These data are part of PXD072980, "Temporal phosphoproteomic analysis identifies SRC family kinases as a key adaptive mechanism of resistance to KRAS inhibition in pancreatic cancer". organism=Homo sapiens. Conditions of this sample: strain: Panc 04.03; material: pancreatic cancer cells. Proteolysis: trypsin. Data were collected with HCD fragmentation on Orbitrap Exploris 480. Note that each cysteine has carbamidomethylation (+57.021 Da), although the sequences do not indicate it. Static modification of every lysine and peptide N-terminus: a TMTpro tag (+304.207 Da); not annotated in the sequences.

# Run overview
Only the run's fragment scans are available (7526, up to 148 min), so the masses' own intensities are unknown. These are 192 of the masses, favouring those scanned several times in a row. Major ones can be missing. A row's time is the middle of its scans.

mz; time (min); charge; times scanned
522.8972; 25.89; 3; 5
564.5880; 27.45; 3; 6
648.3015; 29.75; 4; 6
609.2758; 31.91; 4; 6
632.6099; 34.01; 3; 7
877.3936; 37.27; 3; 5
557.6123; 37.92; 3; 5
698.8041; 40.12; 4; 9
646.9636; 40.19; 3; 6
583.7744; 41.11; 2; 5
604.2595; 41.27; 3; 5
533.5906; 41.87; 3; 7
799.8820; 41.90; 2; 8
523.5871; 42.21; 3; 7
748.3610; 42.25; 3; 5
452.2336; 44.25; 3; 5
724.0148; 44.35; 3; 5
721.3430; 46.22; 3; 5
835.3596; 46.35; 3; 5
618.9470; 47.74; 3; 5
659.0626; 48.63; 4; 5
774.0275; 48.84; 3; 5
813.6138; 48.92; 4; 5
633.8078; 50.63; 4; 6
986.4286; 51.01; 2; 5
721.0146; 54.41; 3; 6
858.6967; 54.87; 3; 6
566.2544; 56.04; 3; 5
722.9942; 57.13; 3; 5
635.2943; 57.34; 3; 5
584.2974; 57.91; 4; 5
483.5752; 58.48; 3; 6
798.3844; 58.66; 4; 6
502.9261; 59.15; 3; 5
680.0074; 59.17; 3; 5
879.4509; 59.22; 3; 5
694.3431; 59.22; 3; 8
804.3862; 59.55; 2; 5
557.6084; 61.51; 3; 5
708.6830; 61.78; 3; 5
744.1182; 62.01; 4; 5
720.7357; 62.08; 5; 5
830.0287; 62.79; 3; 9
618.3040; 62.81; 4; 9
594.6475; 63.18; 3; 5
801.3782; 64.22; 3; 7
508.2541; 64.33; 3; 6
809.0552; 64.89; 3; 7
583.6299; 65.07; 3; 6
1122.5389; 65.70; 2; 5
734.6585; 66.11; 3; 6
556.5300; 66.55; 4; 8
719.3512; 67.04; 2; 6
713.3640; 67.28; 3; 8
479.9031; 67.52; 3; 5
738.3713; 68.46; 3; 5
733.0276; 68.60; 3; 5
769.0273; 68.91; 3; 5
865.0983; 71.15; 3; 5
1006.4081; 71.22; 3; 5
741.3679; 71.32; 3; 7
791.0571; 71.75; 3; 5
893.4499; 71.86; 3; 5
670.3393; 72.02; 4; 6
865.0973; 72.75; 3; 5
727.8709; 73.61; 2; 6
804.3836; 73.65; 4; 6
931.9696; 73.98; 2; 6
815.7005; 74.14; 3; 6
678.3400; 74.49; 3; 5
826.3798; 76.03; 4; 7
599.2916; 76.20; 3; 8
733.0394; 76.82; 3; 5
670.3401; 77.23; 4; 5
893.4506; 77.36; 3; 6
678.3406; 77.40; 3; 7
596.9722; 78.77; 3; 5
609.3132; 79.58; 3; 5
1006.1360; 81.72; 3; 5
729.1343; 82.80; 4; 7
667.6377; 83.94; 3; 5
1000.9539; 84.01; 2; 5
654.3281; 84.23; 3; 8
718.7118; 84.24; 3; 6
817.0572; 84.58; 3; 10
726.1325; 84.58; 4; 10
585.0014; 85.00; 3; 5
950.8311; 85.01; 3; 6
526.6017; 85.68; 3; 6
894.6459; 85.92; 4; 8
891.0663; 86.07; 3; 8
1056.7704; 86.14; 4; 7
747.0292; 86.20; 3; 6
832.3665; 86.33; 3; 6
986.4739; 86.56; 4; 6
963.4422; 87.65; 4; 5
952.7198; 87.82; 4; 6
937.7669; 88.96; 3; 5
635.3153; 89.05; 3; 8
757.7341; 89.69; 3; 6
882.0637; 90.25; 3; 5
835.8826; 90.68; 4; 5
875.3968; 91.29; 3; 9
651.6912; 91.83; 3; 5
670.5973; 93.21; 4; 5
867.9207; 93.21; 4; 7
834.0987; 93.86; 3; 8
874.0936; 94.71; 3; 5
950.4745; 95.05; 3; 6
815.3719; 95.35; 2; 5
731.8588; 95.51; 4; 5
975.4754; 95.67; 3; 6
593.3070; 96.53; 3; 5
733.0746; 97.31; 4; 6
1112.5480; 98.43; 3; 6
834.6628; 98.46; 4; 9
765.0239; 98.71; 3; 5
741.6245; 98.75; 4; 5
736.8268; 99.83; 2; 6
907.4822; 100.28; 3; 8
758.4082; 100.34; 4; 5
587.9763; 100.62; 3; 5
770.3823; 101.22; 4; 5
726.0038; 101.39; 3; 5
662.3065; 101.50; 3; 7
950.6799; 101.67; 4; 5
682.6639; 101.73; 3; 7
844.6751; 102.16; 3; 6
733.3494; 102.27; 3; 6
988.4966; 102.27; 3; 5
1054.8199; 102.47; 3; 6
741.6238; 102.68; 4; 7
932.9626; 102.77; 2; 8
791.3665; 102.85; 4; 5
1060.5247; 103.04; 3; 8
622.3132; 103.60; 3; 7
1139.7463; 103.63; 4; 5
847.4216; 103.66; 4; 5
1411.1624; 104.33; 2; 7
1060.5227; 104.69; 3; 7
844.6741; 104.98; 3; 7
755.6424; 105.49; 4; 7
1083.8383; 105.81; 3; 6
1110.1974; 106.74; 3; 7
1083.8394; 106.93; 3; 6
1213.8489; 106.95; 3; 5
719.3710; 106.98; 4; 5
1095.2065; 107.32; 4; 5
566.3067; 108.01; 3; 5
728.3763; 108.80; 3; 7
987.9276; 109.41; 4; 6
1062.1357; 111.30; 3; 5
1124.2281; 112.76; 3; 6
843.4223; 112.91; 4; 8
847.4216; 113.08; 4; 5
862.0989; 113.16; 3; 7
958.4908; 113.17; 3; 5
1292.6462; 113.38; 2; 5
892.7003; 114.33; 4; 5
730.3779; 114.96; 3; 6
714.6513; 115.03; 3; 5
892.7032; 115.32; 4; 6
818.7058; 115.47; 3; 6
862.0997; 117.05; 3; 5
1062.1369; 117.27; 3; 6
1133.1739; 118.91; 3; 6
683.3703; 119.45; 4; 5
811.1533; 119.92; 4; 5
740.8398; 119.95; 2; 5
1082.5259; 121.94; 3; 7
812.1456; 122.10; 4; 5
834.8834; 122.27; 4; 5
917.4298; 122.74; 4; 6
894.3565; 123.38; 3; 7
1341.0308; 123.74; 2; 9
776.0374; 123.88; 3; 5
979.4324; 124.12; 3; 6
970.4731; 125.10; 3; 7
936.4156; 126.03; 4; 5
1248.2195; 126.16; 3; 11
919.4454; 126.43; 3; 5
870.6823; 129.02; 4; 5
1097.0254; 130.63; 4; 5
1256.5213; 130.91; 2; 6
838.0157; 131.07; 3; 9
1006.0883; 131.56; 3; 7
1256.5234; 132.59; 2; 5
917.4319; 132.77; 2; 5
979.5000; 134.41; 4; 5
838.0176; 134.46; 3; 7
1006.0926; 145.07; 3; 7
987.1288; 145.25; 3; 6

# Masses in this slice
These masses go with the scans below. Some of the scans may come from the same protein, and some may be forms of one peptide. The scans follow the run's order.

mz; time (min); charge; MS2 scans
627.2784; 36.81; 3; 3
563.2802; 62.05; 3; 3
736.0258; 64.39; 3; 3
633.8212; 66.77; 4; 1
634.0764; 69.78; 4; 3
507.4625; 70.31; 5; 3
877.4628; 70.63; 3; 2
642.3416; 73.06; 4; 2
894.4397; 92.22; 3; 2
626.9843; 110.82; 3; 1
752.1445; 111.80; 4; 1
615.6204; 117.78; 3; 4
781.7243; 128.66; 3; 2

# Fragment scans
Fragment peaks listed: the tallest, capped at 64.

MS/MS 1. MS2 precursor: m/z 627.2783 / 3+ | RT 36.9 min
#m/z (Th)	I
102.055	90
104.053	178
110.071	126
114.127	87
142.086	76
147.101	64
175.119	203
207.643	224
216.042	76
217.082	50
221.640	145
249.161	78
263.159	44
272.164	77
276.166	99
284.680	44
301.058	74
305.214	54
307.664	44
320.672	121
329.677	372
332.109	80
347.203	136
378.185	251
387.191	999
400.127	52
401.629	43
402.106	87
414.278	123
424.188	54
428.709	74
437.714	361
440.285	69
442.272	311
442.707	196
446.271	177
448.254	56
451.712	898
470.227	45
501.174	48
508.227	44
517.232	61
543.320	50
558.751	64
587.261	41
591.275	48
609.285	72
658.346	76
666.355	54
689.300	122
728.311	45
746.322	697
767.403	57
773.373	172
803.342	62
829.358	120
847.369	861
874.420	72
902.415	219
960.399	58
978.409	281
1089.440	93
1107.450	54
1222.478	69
Putative IDs: {"HTDDEMTGY[Phospho]VATR": "99%"}
Protein: Mitogen-activated protein kinase 14 (MAPK14, Q16539)
Peak assignments:
102.06 → Imm-E
104.05 → Imm-M
110.07 → Imm-H
175.12 → y1
216.04 → Imm-Y(ph)
217.08 → internal-TD
221.64 → b1 2+
263.16 → b2-H2O 2+
272.16 → b2 2+
276.17 → y2
301.06 → internal-GY[Phospho]
305.21 → cleaved tag
320.67 → b3-H2O 2+
329.68 → b3 2+
332.11 → internal-TDD
347.20 → y3
378.19 → b4-H2O 2+
387.19 → b4 2+
400.13 → internal-GY[Phospho]V
402.11 → internal-TGY[Phospho]
414.28 → a1
424.19 → y7 2+
442.27 → b1
442.71 → b5-H2O 2+
446.27 → y4
451.71 → b5 2+
501.17 → internal-TGY[Phospho]V
508.23 → b6-H2O 2+
517.23 → b6 2+
543.32 → b2
558.75 → b7-H2O 2+
587.26 → b8-H2O 2+
658.35 → b3
689.30 → y5
728.31 → y6-H2O
746.32 → y6
773.37 → b4
829.36 → y7-H2O
847.37 → y7
874.42 → a5
902.42 → b5
960.40 → y8-H2O
978.41 → y8
1089.44 → y9-H2O
1107.45 → y9
1222.48 → y10

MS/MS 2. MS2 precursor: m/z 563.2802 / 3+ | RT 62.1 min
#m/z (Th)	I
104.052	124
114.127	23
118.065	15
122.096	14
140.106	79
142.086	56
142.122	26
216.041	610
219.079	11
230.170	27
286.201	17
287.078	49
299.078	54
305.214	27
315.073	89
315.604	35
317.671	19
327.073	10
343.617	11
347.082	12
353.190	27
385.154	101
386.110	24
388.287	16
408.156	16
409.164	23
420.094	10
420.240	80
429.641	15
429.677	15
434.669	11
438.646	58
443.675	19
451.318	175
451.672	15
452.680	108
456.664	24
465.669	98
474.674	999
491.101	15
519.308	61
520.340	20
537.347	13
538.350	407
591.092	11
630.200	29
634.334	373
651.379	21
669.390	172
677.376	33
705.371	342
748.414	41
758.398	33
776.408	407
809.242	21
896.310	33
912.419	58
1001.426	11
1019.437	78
Putative IDs: {"DVDAAY[Phospho]MSK": "99%"}
Protein: Keratin, type II cytoskeletal 7 (KRT7, P08729) (or a close relative)
Peak assignments:
104.05 → Imm-M
216.04 → Imm-Y(ph)
219.08 → internal-MS
287.08 → internal-AY[Phospho]-CO
305.21 → cleaved tag
315.07 → internal-AY[Phospho]
386.11 → internal-AAY[Phospho]
420.24 → b1
451.32 → y1
519.31 → b2
520.34 → y2-H2O
538.35 → y2
634.33 → b3
651.38 → y3-H2O
669.39 → y3
677.38 → a4
705.37 → b4
748.41 → a5
758.40 → b5-H2O
776.41 → b5
912.42 → y4
1001.43 → b6-H2O
1019.44 → b6

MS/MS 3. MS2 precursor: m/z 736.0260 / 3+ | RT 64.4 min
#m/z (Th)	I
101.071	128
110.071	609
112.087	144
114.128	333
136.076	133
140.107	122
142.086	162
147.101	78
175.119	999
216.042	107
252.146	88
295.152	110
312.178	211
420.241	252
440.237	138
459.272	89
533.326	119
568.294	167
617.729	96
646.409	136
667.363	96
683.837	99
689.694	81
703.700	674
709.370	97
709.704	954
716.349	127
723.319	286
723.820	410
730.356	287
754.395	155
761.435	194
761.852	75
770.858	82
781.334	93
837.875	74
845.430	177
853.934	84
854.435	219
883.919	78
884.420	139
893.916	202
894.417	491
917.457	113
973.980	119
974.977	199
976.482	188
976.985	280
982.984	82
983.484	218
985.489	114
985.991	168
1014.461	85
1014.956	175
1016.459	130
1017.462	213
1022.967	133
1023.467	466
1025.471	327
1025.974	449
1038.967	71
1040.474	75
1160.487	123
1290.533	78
Putative IDs: {"DILDREY[Phospho]YSVQQHR": "95%", "DILDREYY[Phospho]SVQQHR": "5%"}
Protein: Macrophage-stimulating protein receptor (MST1R, Q04912)
Peak assignments, taking the likeliest candidate:
101.07 → Imm-Q
110.07 → Imm-H
112.09 → Imm-R-NH3
136.08 → Imm-Y
175.12 → y1
216.04 → Imm-Y(ph)
295.15 → y2-NH3
312.18 → y2
420.24 → b1
440.24 → y3
459.27 → b5 2+
533.33 → b2
568.29 → y4
646.41 → b3
667.36 → y5
723.32 → y10 2+
723.82 → y10 2+ iso1
730.36 → precursor-NH3 3+
754.40 → y6
761.44 → b4
883.92 → b11 2+
884.42 → b11 2+ iso1
893.92 → y13 2+
917.46 → y7
1160.49 → y8

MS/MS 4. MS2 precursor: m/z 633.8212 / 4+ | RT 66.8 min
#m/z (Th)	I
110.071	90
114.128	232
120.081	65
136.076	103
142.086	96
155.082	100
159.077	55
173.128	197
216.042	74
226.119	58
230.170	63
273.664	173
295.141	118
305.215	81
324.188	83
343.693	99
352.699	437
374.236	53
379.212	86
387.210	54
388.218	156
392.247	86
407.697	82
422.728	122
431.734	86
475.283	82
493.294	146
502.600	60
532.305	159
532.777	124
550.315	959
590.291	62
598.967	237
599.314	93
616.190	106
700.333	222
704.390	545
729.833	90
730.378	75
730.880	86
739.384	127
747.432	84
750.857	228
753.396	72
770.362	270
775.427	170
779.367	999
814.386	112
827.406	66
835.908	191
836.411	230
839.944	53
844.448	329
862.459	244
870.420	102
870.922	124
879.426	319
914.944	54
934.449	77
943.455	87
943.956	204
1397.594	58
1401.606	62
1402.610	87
Putative IDs: {"STGPGASLGTGYDRKDY[Phospho]V": "98%"}
Protein: Claudin-3 (CLDN3, O15551)
Peak assignments:
136.08 → Imm-Y
155.08 → internal-GP
159.08 → internal-TG
216.04 → Imm-Y(ph)
226.12 → internal-PGA
305.22 → cleaved tag
392.25 → b1
475.28 → b2-H2O
493.29 → b2
532.31 → b3-H2O
532.78 → y5 2+
550.32 → b3
590.29 → y6 2+
700.33 → y8 2+
704.39 → b5
747.43 → a6
750.86 → y9 2+
770.36 → y10-H2O 2+
775.43 → b6
779.37 → y10 2+
835.91 → y11 2+
836.41 → y11 2+ iso1
844.45 → b7-H2O
862.46 → b7
870.42 → y12-H2O 2+
870.92 → y12-H2O 2+ iso1
879.43 → y12 2+
914.94 → y13 2+
934.45 → y14-H2O 2+
943.46 → y14 2+

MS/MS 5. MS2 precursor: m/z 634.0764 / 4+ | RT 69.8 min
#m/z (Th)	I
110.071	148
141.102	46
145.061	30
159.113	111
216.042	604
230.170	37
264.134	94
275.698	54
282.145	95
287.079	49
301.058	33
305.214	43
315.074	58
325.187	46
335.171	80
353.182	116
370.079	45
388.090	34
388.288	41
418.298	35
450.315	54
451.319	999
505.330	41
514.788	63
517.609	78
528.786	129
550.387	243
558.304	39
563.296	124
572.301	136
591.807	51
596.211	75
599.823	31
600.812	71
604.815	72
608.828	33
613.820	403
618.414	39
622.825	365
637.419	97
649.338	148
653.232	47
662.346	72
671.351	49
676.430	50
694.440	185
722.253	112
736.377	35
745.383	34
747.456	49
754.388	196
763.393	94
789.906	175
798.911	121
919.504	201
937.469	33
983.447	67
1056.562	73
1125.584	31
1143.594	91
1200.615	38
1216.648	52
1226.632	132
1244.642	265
Putative IDs: {"LSLEGDHSTPPSAY[Phospho]GSVK": "95%"}
Protein: Annexin A2 (ANXA2, P07355) (or a close relative)
Peak assignments:
110.07 → Imm-H
145.06 → internal-GS
216.04 → Imm-Y(ph)
264.13 → internal-PPS-H2O
275.70 → y2 2+
282.15 → internal-PPS
287.08 → internal-AY[Phospho]-CO
301.06 → internal-Y[Phospho]G
305.21 → cleaved tag
315.07 → internal-AY[Phospho]
353.18 → internal-PPSA
370.08 → internal-Y[Phospho]GS-H2O
388.09 → internal-Y[Phospho]GS
418.30 → b1
451.32 → y1
505.33 → b2
528.79 → b7 2+
550.39 → y2
563.30 → b8-H2O 2+
572.30 → b8 2+
596.21 → internal-PPSAY[Phospho]
613.82 → b9-H2O 2+
618.41 → b3
622.83 → b9 2+
637.42 → y3
653.23 → internal-PPSAY[Phospho]G
662.35 → b10-H2O 2+
671.35 → b10 2+
676.43 → y4-H2O
694.44 → y4
747.46 → b4
754.39 → b12-H2O 2+
763.39 → b12 2+
789.91 → b13-H2O 2+
798.91 → b13 2+
919.50 → b6
937.47 → y5
983.45 → b16-H2O 2+
1056.56 → b7
1125.58 → b8-H2O
1143.59 → b8
1216.65 → a9
1226.63 → b9-H2O
1244.64 → b9

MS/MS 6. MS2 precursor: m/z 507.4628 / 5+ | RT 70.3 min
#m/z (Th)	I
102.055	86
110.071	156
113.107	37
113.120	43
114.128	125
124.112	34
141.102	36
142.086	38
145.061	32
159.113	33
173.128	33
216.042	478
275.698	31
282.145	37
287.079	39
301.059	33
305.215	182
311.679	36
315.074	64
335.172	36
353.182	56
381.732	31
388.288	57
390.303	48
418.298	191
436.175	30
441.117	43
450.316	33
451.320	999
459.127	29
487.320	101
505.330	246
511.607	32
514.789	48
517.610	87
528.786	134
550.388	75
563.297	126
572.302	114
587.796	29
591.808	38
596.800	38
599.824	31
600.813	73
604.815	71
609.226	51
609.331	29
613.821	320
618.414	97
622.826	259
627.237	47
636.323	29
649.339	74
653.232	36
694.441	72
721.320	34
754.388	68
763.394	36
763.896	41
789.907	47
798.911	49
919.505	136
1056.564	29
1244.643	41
The same neutral mass as scan 5, at another charge. The peaks in common include that scan's b9, b9 2+, b12 2+, b13 2+, y1, y2, y2 2+ and y4.
Putative IDs: {"LSLEGDHSTPPSAY[Phospho]GSVK": "95%"}
Protein: Annexin A2 (ANXA2, P07355) (or a close relative)
Peak assignments:
102.06 → Imm-E
110.07 → Imm-H
145.06 → internal-GS
216.04 → Imm-Y(ph)
275.70 → y2 2+
282.15 → internal-PPS
287.08 → internal-AY[Phospho]-CO
301.06 → internal-Y[Phospho]G
305.22 → cleaved tag
315.07 → internal-AY[Phospho]
353.18 → internal-PPSA
390.30 → a1
418.30 → b1
451.32 → y1
459.13 → internal-SAY[Phospho]G
487.32 → b2-H2O
505.33 → b2
528.79 → b7 2+
550.39 → y2
563.30 → b8-H2O 2+
572.30 → b8 2+
587.80 → y8-H2O 2+
596.80 → y8 2+
613.82 → b9-H2O 2+
618.41 → b3
622.83 → b9 2+
636.32 → y9-H2O 2+
653.23 → internal-PPSAY[Phospho]G
694.44 → y4
754.39 → b12-H2O 2+
763.39 → b12 2+
763.90 → b12 2+ iso1
789.91 → b13-H2O 2+
798.91 → b13 2+
919.51 → b6
1056.56 → b7
1244.64 → b9

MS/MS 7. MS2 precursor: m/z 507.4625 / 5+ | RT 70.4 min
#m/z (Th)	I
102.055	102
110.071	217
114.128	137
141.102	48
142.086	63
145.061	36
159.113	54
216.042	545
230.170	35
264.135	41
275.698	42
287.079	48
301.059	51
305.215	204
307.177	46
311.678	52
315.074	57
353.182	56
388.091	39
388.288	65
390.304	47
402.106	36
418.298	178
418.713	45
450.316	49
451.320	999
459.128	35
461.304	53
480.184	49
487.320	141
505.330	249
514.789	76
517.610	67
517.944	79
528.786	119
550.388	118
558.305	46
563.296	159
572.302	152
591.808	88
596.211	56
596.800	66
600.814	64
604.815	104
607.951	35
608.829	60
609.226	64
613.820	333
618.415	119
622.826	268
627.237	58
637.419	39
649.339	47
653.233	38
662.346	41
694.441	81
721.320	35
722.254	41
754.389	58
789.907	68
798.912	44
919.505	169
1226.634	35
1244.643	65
Same neutral mass as scan 5, in a different charge state. Shared peaks include that scan's b9, b9 2+, b13 2+, y1, y2, y2 2+, y3 and y4.
Putative IDs: {"LSLEGDHSTPPSAY[Phospho]GSVK": "70%", "LSLEGDHSTPPS[Phospho]AYGSVK": "20%", "LSLEGDHST[Phospho]PPSAYGSVK": "5%"}
Protein: Annexin A2 (ANXA2, P07355) (or a close relative)
Peak assignments, taking the likeliest candidate:
102.06 → Imm-E
110.07 → Imm-H
145.06 → internal-GS
216.04 → Imm-Y(ph)
275.70 → y2 2+
287.08 → internal-AY[Phospho]-CO
301.06 → internal-Y[Phospho]G
305.22 → cleaved tag
315.07 → internal-AY[Phospho]
353.18 → internal-PPSA
388.09 → internal-Y[Phospho]GS
390.30 → a1
402.11 → internal-SAY[Phospho]
418.30 → b1
451.32 → y1
459.13 → internal-SAY[Phospho]G
487.32 → b2-H2O
505.33 → b2
528.79 → b7 2+
550.39 → y2
563.30 → b8-H2O 2+
572.30 → b8 2+
596.21 → internal-PPSAY[Phospho]
596.80 → y8 2+
613.82 → b9-H2O 2+
618.42 → b3
622.83 → b9 2+
637.42 → y3
653.23 → internal-PPSAY[Phospho]G
662.35 → b10-H2O 2+
694.44 → y4
754.39 → b12-H2O 2+
789.91 → b13-H2O 2+
798.91 → b13 2+
919.51 → b6
1226.63 → b9-H2O
1244.64 → b9

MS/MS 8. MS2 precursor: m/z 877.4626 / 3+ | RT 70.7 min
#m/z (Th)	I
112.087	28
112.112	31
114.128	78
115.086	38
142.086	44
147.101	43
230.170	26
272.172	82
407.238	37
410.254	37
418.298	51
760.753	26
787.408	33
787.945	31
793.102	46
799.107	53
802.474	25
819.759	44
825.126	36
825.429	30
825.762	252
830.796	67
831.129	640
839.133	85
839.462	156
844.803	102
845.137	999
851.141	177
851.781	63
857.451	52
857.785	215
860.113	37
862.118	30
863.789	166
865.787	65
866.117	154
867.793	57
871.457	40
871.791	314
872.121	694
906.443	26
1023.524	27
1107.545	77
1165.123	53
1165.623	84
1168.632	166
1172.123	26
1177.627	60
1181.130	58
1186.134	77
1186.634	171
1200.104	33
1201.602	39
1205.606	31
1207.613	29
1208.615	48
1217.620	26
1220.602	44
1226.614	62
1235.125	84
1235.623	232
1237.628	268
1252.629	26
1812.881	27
Putative IDs: {"LSSARPGGLGSSSLY[Phospho]GLGASRPR": "40%", "LSSARPGGLGSSSLYGLGAS[Phospho]RPR": "10%", "something else": "50%"}
Protein: Keratin, type II cytoskeletal 7 (KRT7, P08729) (or a close relative), if the peptide is right
Peak assignments, taking the likeliest candidate:
112.09 → Imm-R-NH3
272.17 → y2
407.24 → y8 2+
410.25 → b5 2+
418.30 → b1
787.95 → b14 2+
802.47 → b5-NH3
844.80 → precursor-H3PO4 3+
871.46 → precursor-H2O 3+
871.79 → precursor-NH3 3+
872.12 → precursor-NH3 3+ iso1
906.44 → y18 2+

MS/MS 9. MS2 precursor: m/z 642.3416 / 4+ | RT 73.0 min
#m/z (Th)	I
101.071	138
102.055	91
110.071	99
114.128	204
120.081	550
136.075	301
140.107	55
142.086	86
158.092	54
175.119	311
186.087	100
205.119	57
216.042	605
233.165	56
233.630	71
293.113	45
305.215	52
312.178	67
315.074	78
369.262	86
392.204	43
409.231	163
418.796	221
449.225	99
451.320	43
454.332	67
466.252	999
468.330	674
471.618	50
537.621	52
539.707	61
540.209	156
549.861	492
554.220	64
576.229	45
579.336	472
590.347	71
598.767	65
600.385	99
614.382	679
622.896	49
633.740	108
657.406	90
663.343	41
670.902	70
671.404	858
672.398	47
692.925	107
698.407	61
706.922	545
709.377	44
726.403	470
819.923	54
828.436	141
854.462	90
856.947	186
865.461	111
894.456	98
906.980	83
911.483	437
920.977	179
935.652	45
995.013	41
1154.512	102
Putative IDs: {"KVVYENAY[Phospho]GQFIGPHR": "99%"}
Protein: Thioredoxin reductase 1, cytoplasmic (TXNRD1, Q16881)
Peak assignments:
101.07 → Imm-Q
102.06 → Imm-E
110.07 → Imm-H
120.08 → Imm-F
136.08 → Imm-Y
158.09 → y1-NH3
175.12 → y1
186.09 → internal-NA
205.12 → y3 2+
216.04 → Imm-Y(ph)
233.63 → y4 2+
293.11 → internal-YE
305.22 → cleaved tag
312.18 → y2
315.07 → internal-AY[Phospho]
369.26 → b1 2+
392.20 → y3-NH3
409.23 → y3
418.80 → b2 2+
449.23 → y4-NH3
466.25 → y4
468.33 → b3 2+
549.86 → b4 2+
579.34 → y5
614.38 → b5 2+
671.40 → b6 2+
698.41 → b7-NH3 2+
706.92 → b7 2+
709.38 → y6-NH3
726.40 → y6
819.92 → b8-NH3 2+
828.44 → b8 2+
854.46 → y7
856.95 → b9 2+
894.46 → y8-NH3
911.48 → y8
920.98 → b10 2+
935.65 → b3
1154.51 → y9

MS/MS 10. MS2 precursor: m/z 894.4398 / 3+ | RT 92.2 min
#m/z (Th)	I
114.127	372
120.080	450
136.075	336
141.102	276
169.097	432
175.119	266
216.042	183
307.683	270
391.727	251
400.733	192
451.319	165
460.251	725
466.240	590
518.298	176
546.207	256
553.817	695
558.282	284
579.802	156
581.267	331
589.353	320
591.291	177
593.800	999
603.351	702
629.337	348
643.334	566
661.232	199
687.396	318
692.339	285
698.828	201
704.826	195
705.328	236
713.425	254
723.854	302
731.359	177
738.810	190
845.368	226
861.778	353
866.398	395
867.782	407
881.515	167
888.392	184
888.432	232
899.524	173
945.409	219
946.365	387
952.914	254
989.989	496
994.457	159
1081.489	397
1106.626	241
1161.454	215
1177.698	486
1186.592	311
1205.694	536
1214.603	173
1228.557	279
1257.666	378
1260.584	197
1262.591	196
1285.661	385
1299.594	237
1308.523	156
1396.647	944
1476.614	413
Putative IDs: {"QRPY[Phospho]SVAVPAFSQGLDDYGAR": "99%"}
Protein: BAR/IMD domain-containing adapter protein 2 (BAIAP2, Q9UQB8)
Peak assignments:
120.08 → Imm-F
136.08 → Imm-Y
175.12 → y1
216.04 → Imm-Y(ph)
466.24 → y4
558.28 → b6 2+
581.27 → y5
593.80 → b7 2+
643.33 → b8 2+
698.83 → y13 2+
861.78 → precursor-H3PO4 3+
866.40 → y8
888.43 → precursor-H2O 3+
994.46 → y9
1081.49 → y10
1186.59 → b7
1228.56 → y11
1257.67 → a8
1285.66 → b8
1299.59 → y12
1396.65 → y13

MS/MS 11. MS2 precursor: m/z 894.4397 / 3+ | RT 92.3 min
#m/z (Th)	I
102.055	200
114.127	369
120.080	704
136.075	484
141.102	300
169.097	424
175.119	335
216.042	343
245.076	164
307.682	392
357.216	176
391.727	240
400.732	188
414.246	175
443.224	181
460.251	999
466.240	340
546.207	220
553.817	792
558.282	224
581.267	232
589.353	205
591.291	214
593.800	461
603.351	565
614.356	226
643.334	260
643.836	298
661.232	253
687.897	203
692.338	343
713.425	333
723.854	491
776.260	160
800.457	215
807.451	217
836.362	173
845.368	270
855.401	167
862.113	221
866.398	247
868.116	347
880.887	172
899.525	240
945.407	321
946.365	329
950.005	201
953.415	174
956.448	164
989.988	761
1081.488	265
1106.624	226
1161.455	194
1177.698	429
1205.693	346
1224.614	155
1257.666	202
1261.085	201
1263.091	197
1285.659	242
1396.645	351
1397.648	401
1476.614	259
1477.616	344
Putative IDs: {"QRPYSVAVPAFSQGLDDY[Phospho]GAR": "70%", "QRPY[Phospho]SVAVPAFSQGLDDYGAR": "20%"}
Protein: BAR/IMD domain-containing adapter protein 2 (BAIAP2, Q9UQB8)
Peak assignments, taking the likeliest candidate:
120.08 → Imm-F
136.08 → Imm-Y
175.12 → y1
216.04 → Imm-Y(ph)
460.25 → b5-NH3 2+
546.21 → y4
553.82 → b7 2+
603.35 → b8 2+
661.23 → y5
776.26 → y6
946.37 → y8
1106.62 → b7
1161.46 → y10
1177.70 → a8
1205.69 → b8
1476.61 → y13
1477.62 → y13 iso1

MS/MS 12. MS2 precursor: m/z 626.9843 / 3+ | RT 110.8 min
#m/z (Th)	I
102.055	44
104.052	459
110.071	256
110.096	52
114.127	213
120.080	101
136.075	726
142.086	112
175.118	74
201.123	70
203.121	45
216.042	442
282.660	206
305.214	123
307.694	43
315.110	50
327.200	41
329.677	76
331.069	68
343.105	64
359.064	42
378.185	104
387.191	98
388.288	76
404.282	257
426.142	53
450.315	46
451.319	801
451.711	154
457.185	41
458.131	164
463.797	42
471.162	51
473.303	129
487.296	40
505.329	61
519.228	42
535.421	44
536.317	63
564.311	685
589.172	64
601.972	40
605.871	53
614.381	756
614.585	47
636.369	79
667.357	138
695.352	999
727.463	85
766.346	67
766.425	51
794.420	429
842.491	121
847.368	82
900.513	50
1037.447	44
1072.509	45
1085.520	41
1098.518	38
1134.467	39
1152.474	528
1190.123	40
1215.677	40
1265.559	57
Putative IDs: {"VCMVY[Phospho]DLYK": "99%"}
Protein: Bifunctional purine biosynthesis protein ATIC (ATIC, P31939)
Peak assignments:
104.05 → Imm-M
136.08 → Imm-Y
216.04 → Imm-Y(ph)
305.21 → cleaved tag
307.69 → y2 2+
315.11 → internal-VY[Phospho]-CO
331.07 → internal-Y[Phospho]D-CO
343.11 → internal-VY[Phospho]
359.06 → internal-Y[Phospho]D
404.28 → b1
451.32 → y1
458.13 → internal-VY[Phospho]D
536.32 → a2
564.31 → b2
589.17 → internal-MVY[Phospho]D
614.38 → y2
667.36 → a3
695.35 → b3
727.46 → y3
766.43 → a4
794.42 → b4
842.49 → y4
1037.45 → b5
1085.52 → y5
1134.47 → b6-H2O
1152.47 → b6
1265.56 → b7

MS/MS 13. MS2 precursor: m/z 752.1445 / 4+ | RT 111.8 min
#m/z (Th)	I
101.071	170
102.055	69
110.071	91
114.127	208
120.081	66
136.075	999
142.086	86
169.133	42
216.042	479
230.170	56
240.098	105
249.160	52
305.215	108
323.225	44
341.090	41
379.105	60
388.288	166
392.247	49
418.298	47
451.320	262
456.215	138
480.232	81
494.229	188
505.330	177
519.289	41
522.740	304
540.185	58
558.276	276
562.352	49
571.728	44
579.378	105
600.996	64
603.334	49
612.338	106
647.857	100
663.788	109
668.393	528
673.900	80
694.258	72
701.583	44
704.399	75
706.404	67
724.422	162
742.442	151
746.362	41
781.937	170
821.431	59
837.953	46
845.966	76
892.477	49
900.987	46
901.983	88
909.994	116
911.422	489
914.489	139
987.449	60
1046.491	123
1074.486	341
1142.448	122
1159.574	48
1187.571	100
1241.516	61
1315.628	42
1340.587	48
Putative IDs: {"SLYY[Phospho]YIQQDTKGDYQK": "98%"}
Protein: Annexin A2 (ANXA2, P07355) (or a close relative)
Peak assignments:
101.07 → Imm-Q
136.08 → Imm-Y
216.04 → Imm-Y(ph)
305.22 → cleaved tag
392.25 → b1
451.32 → y1
505.33 → b2
562.35 → y2-NH3
579.38 → y2
668.39 → b3
673.90 → y6 2+
706.40 → internal-DTKG
724.42 → y7 2+
742.44 → y3
781.94 → y8 2+
845.97 → y9 2+
900.99 → y10-H2O 2+
909.99 → y10 2+
911.42 → b4
914.49 → y5
1046.49 → a5
1074.49 → b5
1159.57 → a6
1187.57 → b6
1315.63 → b7

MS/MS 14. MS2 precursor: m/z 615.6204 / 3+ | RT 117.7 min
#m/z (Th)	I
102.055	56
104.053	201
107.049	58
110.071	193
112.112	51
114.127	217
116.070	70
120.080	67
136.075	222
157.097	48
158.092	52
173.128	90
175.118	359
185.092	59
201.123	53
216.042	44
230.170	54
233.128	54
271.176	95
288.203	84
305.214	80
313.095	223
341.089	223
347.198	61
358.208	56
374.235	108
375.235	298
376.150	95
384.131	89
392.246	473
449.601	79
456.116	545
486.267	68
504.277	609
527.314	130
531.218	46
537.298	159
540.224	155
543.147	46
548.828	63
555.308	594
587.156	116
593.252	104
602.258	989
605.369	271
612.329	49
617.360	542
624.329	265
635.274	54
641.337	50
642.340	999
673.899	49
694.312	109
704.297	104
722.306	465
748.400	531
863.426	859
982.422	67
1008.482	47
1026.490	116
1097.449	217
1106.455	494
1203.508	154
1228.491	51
Putative IDs: {"SYSPY[Phospho]DMLESIR": "95%"}
Protein: Annexin A2 (ANXA2, P07355) (or a close relative)
Peak assignments:
102.06 → Imm-E
104.05 → Imm-M
136.08 → Imm-Y
157.10 → internal-SP-CO
158.09 → y1-NH3
173.13 → internal-SI-CO
175.12 → y1
185.09 → internal-SP
201.12 → internal-SI
216.04 → Imm-Y(ph)
271.18 → y2-NH3
288.20 → y2
305.21 → cleaved tag
313.10 → internal-PY[Phospho]-CO
341.09 → internal-PY[Phospho]
358.21 → y3-NH3
375.24 → y3
392.25 → b1
456.12 → internal-PY[Phospho]D
486.27 → y4-H2O
504.28 → y4
527.31 → a2
537.30 → b2-H2O
543.15 → internal-SPY[Phospho]D
555.31 → b2
587.16 → internal-PY[Phospho]DM
593.25 → y9-H2O 2+
602.26 → y9 2+
617.36 → y5
624.33 → b3-H2O
642.34 → b3
748.40 → y6
863.43 → y7
982.42 → b5
1097.45 → b6
1106.46 → y8
1203.51 → y9
1228.49 → b7

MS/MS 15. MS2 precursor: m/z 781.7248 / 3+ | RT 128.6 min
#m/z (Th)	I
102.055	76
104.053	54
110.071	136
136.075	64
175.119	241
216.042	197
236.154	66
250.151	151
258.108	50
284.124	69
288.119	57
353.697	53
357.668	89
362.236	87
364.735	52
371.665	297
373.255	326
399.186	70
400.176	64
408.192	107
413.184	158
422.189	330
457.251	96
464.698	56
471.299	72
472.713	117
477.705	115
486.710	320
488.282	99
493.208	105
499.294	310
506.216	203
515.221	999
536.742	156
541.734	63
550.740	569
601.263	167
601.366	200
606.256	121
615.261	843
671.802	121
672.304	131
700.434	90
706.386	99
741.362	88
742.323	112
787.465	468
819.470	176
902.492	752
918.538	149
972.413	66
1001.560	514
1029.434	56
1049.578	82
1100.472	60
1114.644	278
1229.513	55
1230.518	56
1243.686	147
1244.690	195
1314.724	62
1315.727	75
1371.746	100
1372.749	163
Putative IDs: {"GHY[Phospho]TEGAELVDSVLDVVR": "99%"}
Protein: Tubulin beta-4B chain (TUBB4B, P68371) (or a close relative)
Peak assignments:
102.06 → Imm-E
110.07 → Imm-H
136.08 → Imm-Y
175.12 → y1
216.04 → Imm-Y(ph)
250.15 → b2 2+
258.11 → internal-EGA
288.12 → internal-TEG
362.24 → b1
371.67 → b3 2+
373.26 → y3
413.18 → b4-H2O 2+
422.19 → b4 2+
471.30 → a2
477.71 → b5-H2O 2+
486.71 → b5 2+
488.28 → y4
499.29 → b2
506.22 → b6-H2O 2+
515.22 → b6 2+
541.73 → b7-H2O 2+
550.74 → b7 2+
601.37 → y5
606.26 → b8-H2O 2+
615.26 → b8 2+
671.80 → b9 2+
672.30 → b9 2+ iso1
700.43 → y6
742.32 → b3
787.47 → y7
902.49 → y8
972.41 → b5
1001.56 → y9
1029.43 → b6
1100.47 → b7
1114.64 → y10
1229.51 → b8
1230.52 → b8 iso1
1243.69 → y11
1244.69 → y11 iso1
1314.72 → y12
1315.73 → y12 iso1
1371.75 → y13
1372.75 → y13 iso1

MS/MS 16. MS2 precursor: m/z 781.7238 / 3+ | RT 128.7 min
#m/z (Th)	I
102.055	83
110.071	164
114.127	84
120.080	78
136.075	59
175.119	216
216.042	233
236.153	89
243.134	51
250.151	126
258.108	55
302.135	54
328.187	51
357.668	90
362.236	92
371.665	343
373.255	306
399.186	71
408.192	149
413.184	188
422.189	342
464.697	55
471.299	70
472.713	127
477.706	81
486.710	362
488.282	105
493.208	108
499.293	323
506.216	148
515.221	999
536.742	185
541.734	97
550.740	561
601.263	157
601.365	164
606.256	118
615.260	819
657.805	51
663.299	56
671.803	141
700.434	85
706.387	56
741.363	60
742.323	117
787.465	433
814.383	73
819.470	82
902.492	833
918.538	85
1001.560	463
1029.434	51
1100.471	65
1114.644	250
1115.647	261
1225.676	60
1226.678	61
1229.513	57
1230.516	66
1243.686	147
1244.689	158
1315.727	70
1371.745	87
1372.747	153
The same precursor as scan 15 and at about the same time. Recurring here: scan 15's y5, y6, y7, y8, y9, y10, y11 and y13.
Putative IDs: {"GHY[Phospho]TEGAELVDSVLDVVR": "99%"}
Protein: Tubulin beta-4B chain (TUBB4B, P68371) (or a close relative)
Peak assignments:
102.06 → Imm-E
110.07 → Imm-H
136.08 → Imm-Y
175.12 → y1
216.04 → Imm-Y(ph)
243.13 → internal-EL
250.15 → b2 2+
258.11 → internal-EGA
302.14 → internal-VDS
328.19 → internal-LVD
362.24 → b1
371.67 → b3 2+
373.26 → y3
413.18 → b4-H2O 2+
422.19 → b4 2+
471.30 → a2
477.71 → b5-H2O 2+
486.71 → b5 2+
488.28 → y4
499.29 → b2
506.22 → b6-H2O 2+
515.22 → b6 2+
541.73 → b7-H2O 2+
550.74 → b7 2+
601.37 → y5
606.26 → b8-H2O 2+
615.26 → b8 2+
671.80 → b9 2+
700.43 → y6
742.32 → b3
787.47 → y7
902.49 → y8
1001.56 → y9
1029.43 → b6
1100.47 → b7
1114.64 → y10
1115.65 → y10 iso1
1225.68 → y11-H2O
1226.68 → y11-H2O iso1
1229.51 → b8
1230.52 → b8 iso1
1243.69 → y11
1244.69 → y11 iso1
1371.75 → y13

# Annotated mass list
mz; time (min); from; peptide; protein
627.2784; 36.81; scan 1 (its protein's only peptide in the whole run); HTDDEMTGY[Phospho]VATR; MAPK14 (rests on one peptide)
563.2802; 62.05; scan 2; DVDAAY[Phospho]MSK; KRT7 (or a close relative)
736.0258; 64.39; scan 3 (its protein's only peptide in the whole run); DILDREY[Phospho]YSVQQHR (site uncertain); MST1R (rests on one peptide)
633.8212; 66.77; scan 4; STGPGASLGTGYDRKDY[Phospho]V; CLDN3
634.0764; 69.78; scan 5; LSLEGDHSTPPSAY[Phospho]GSVK; ANXA2 (or a close relative)
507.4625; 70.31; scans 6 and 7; LSLEGDHSTPPSAY[Phospho]GSVK; ANXA2 (or a close relative)
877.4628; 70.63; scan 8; LSSARPGGLGSSSLY[Phospho]GLGASRPR (only a guess); KRT7 (or a close relative), if the peptide is right
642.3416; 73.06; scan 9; KVVYENAY[Phospho]GQFIGPHR; TXNRD1
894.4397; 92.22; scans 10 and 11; QRPY[Phospho]SVAVPAFSQGLDDYGAR; BAIAP2
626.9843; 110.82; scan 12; VCMVY[Phospho]DLYK; ATIC
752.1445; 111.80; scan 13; SLYY[Phospho]YIQQDTKGDYQK; ANXA2 (or a close relative)
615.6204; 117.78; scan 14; SYSPY[Phospho]DMLESIR; ANXA2 (or a close relative)
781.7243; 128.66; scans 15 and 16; GHY[Phospho]TEGAELVDSVLDVVR; TUBB4B (or a close relative)

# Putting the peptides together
- Scans 5, 6, 7, 13 and 14: 3 peptides of Annexin A2 (ANXA2, P07355). These scans cover residues 11-28, 234-245 and 314-329 of its 339 residues. Each could also come from a close relative.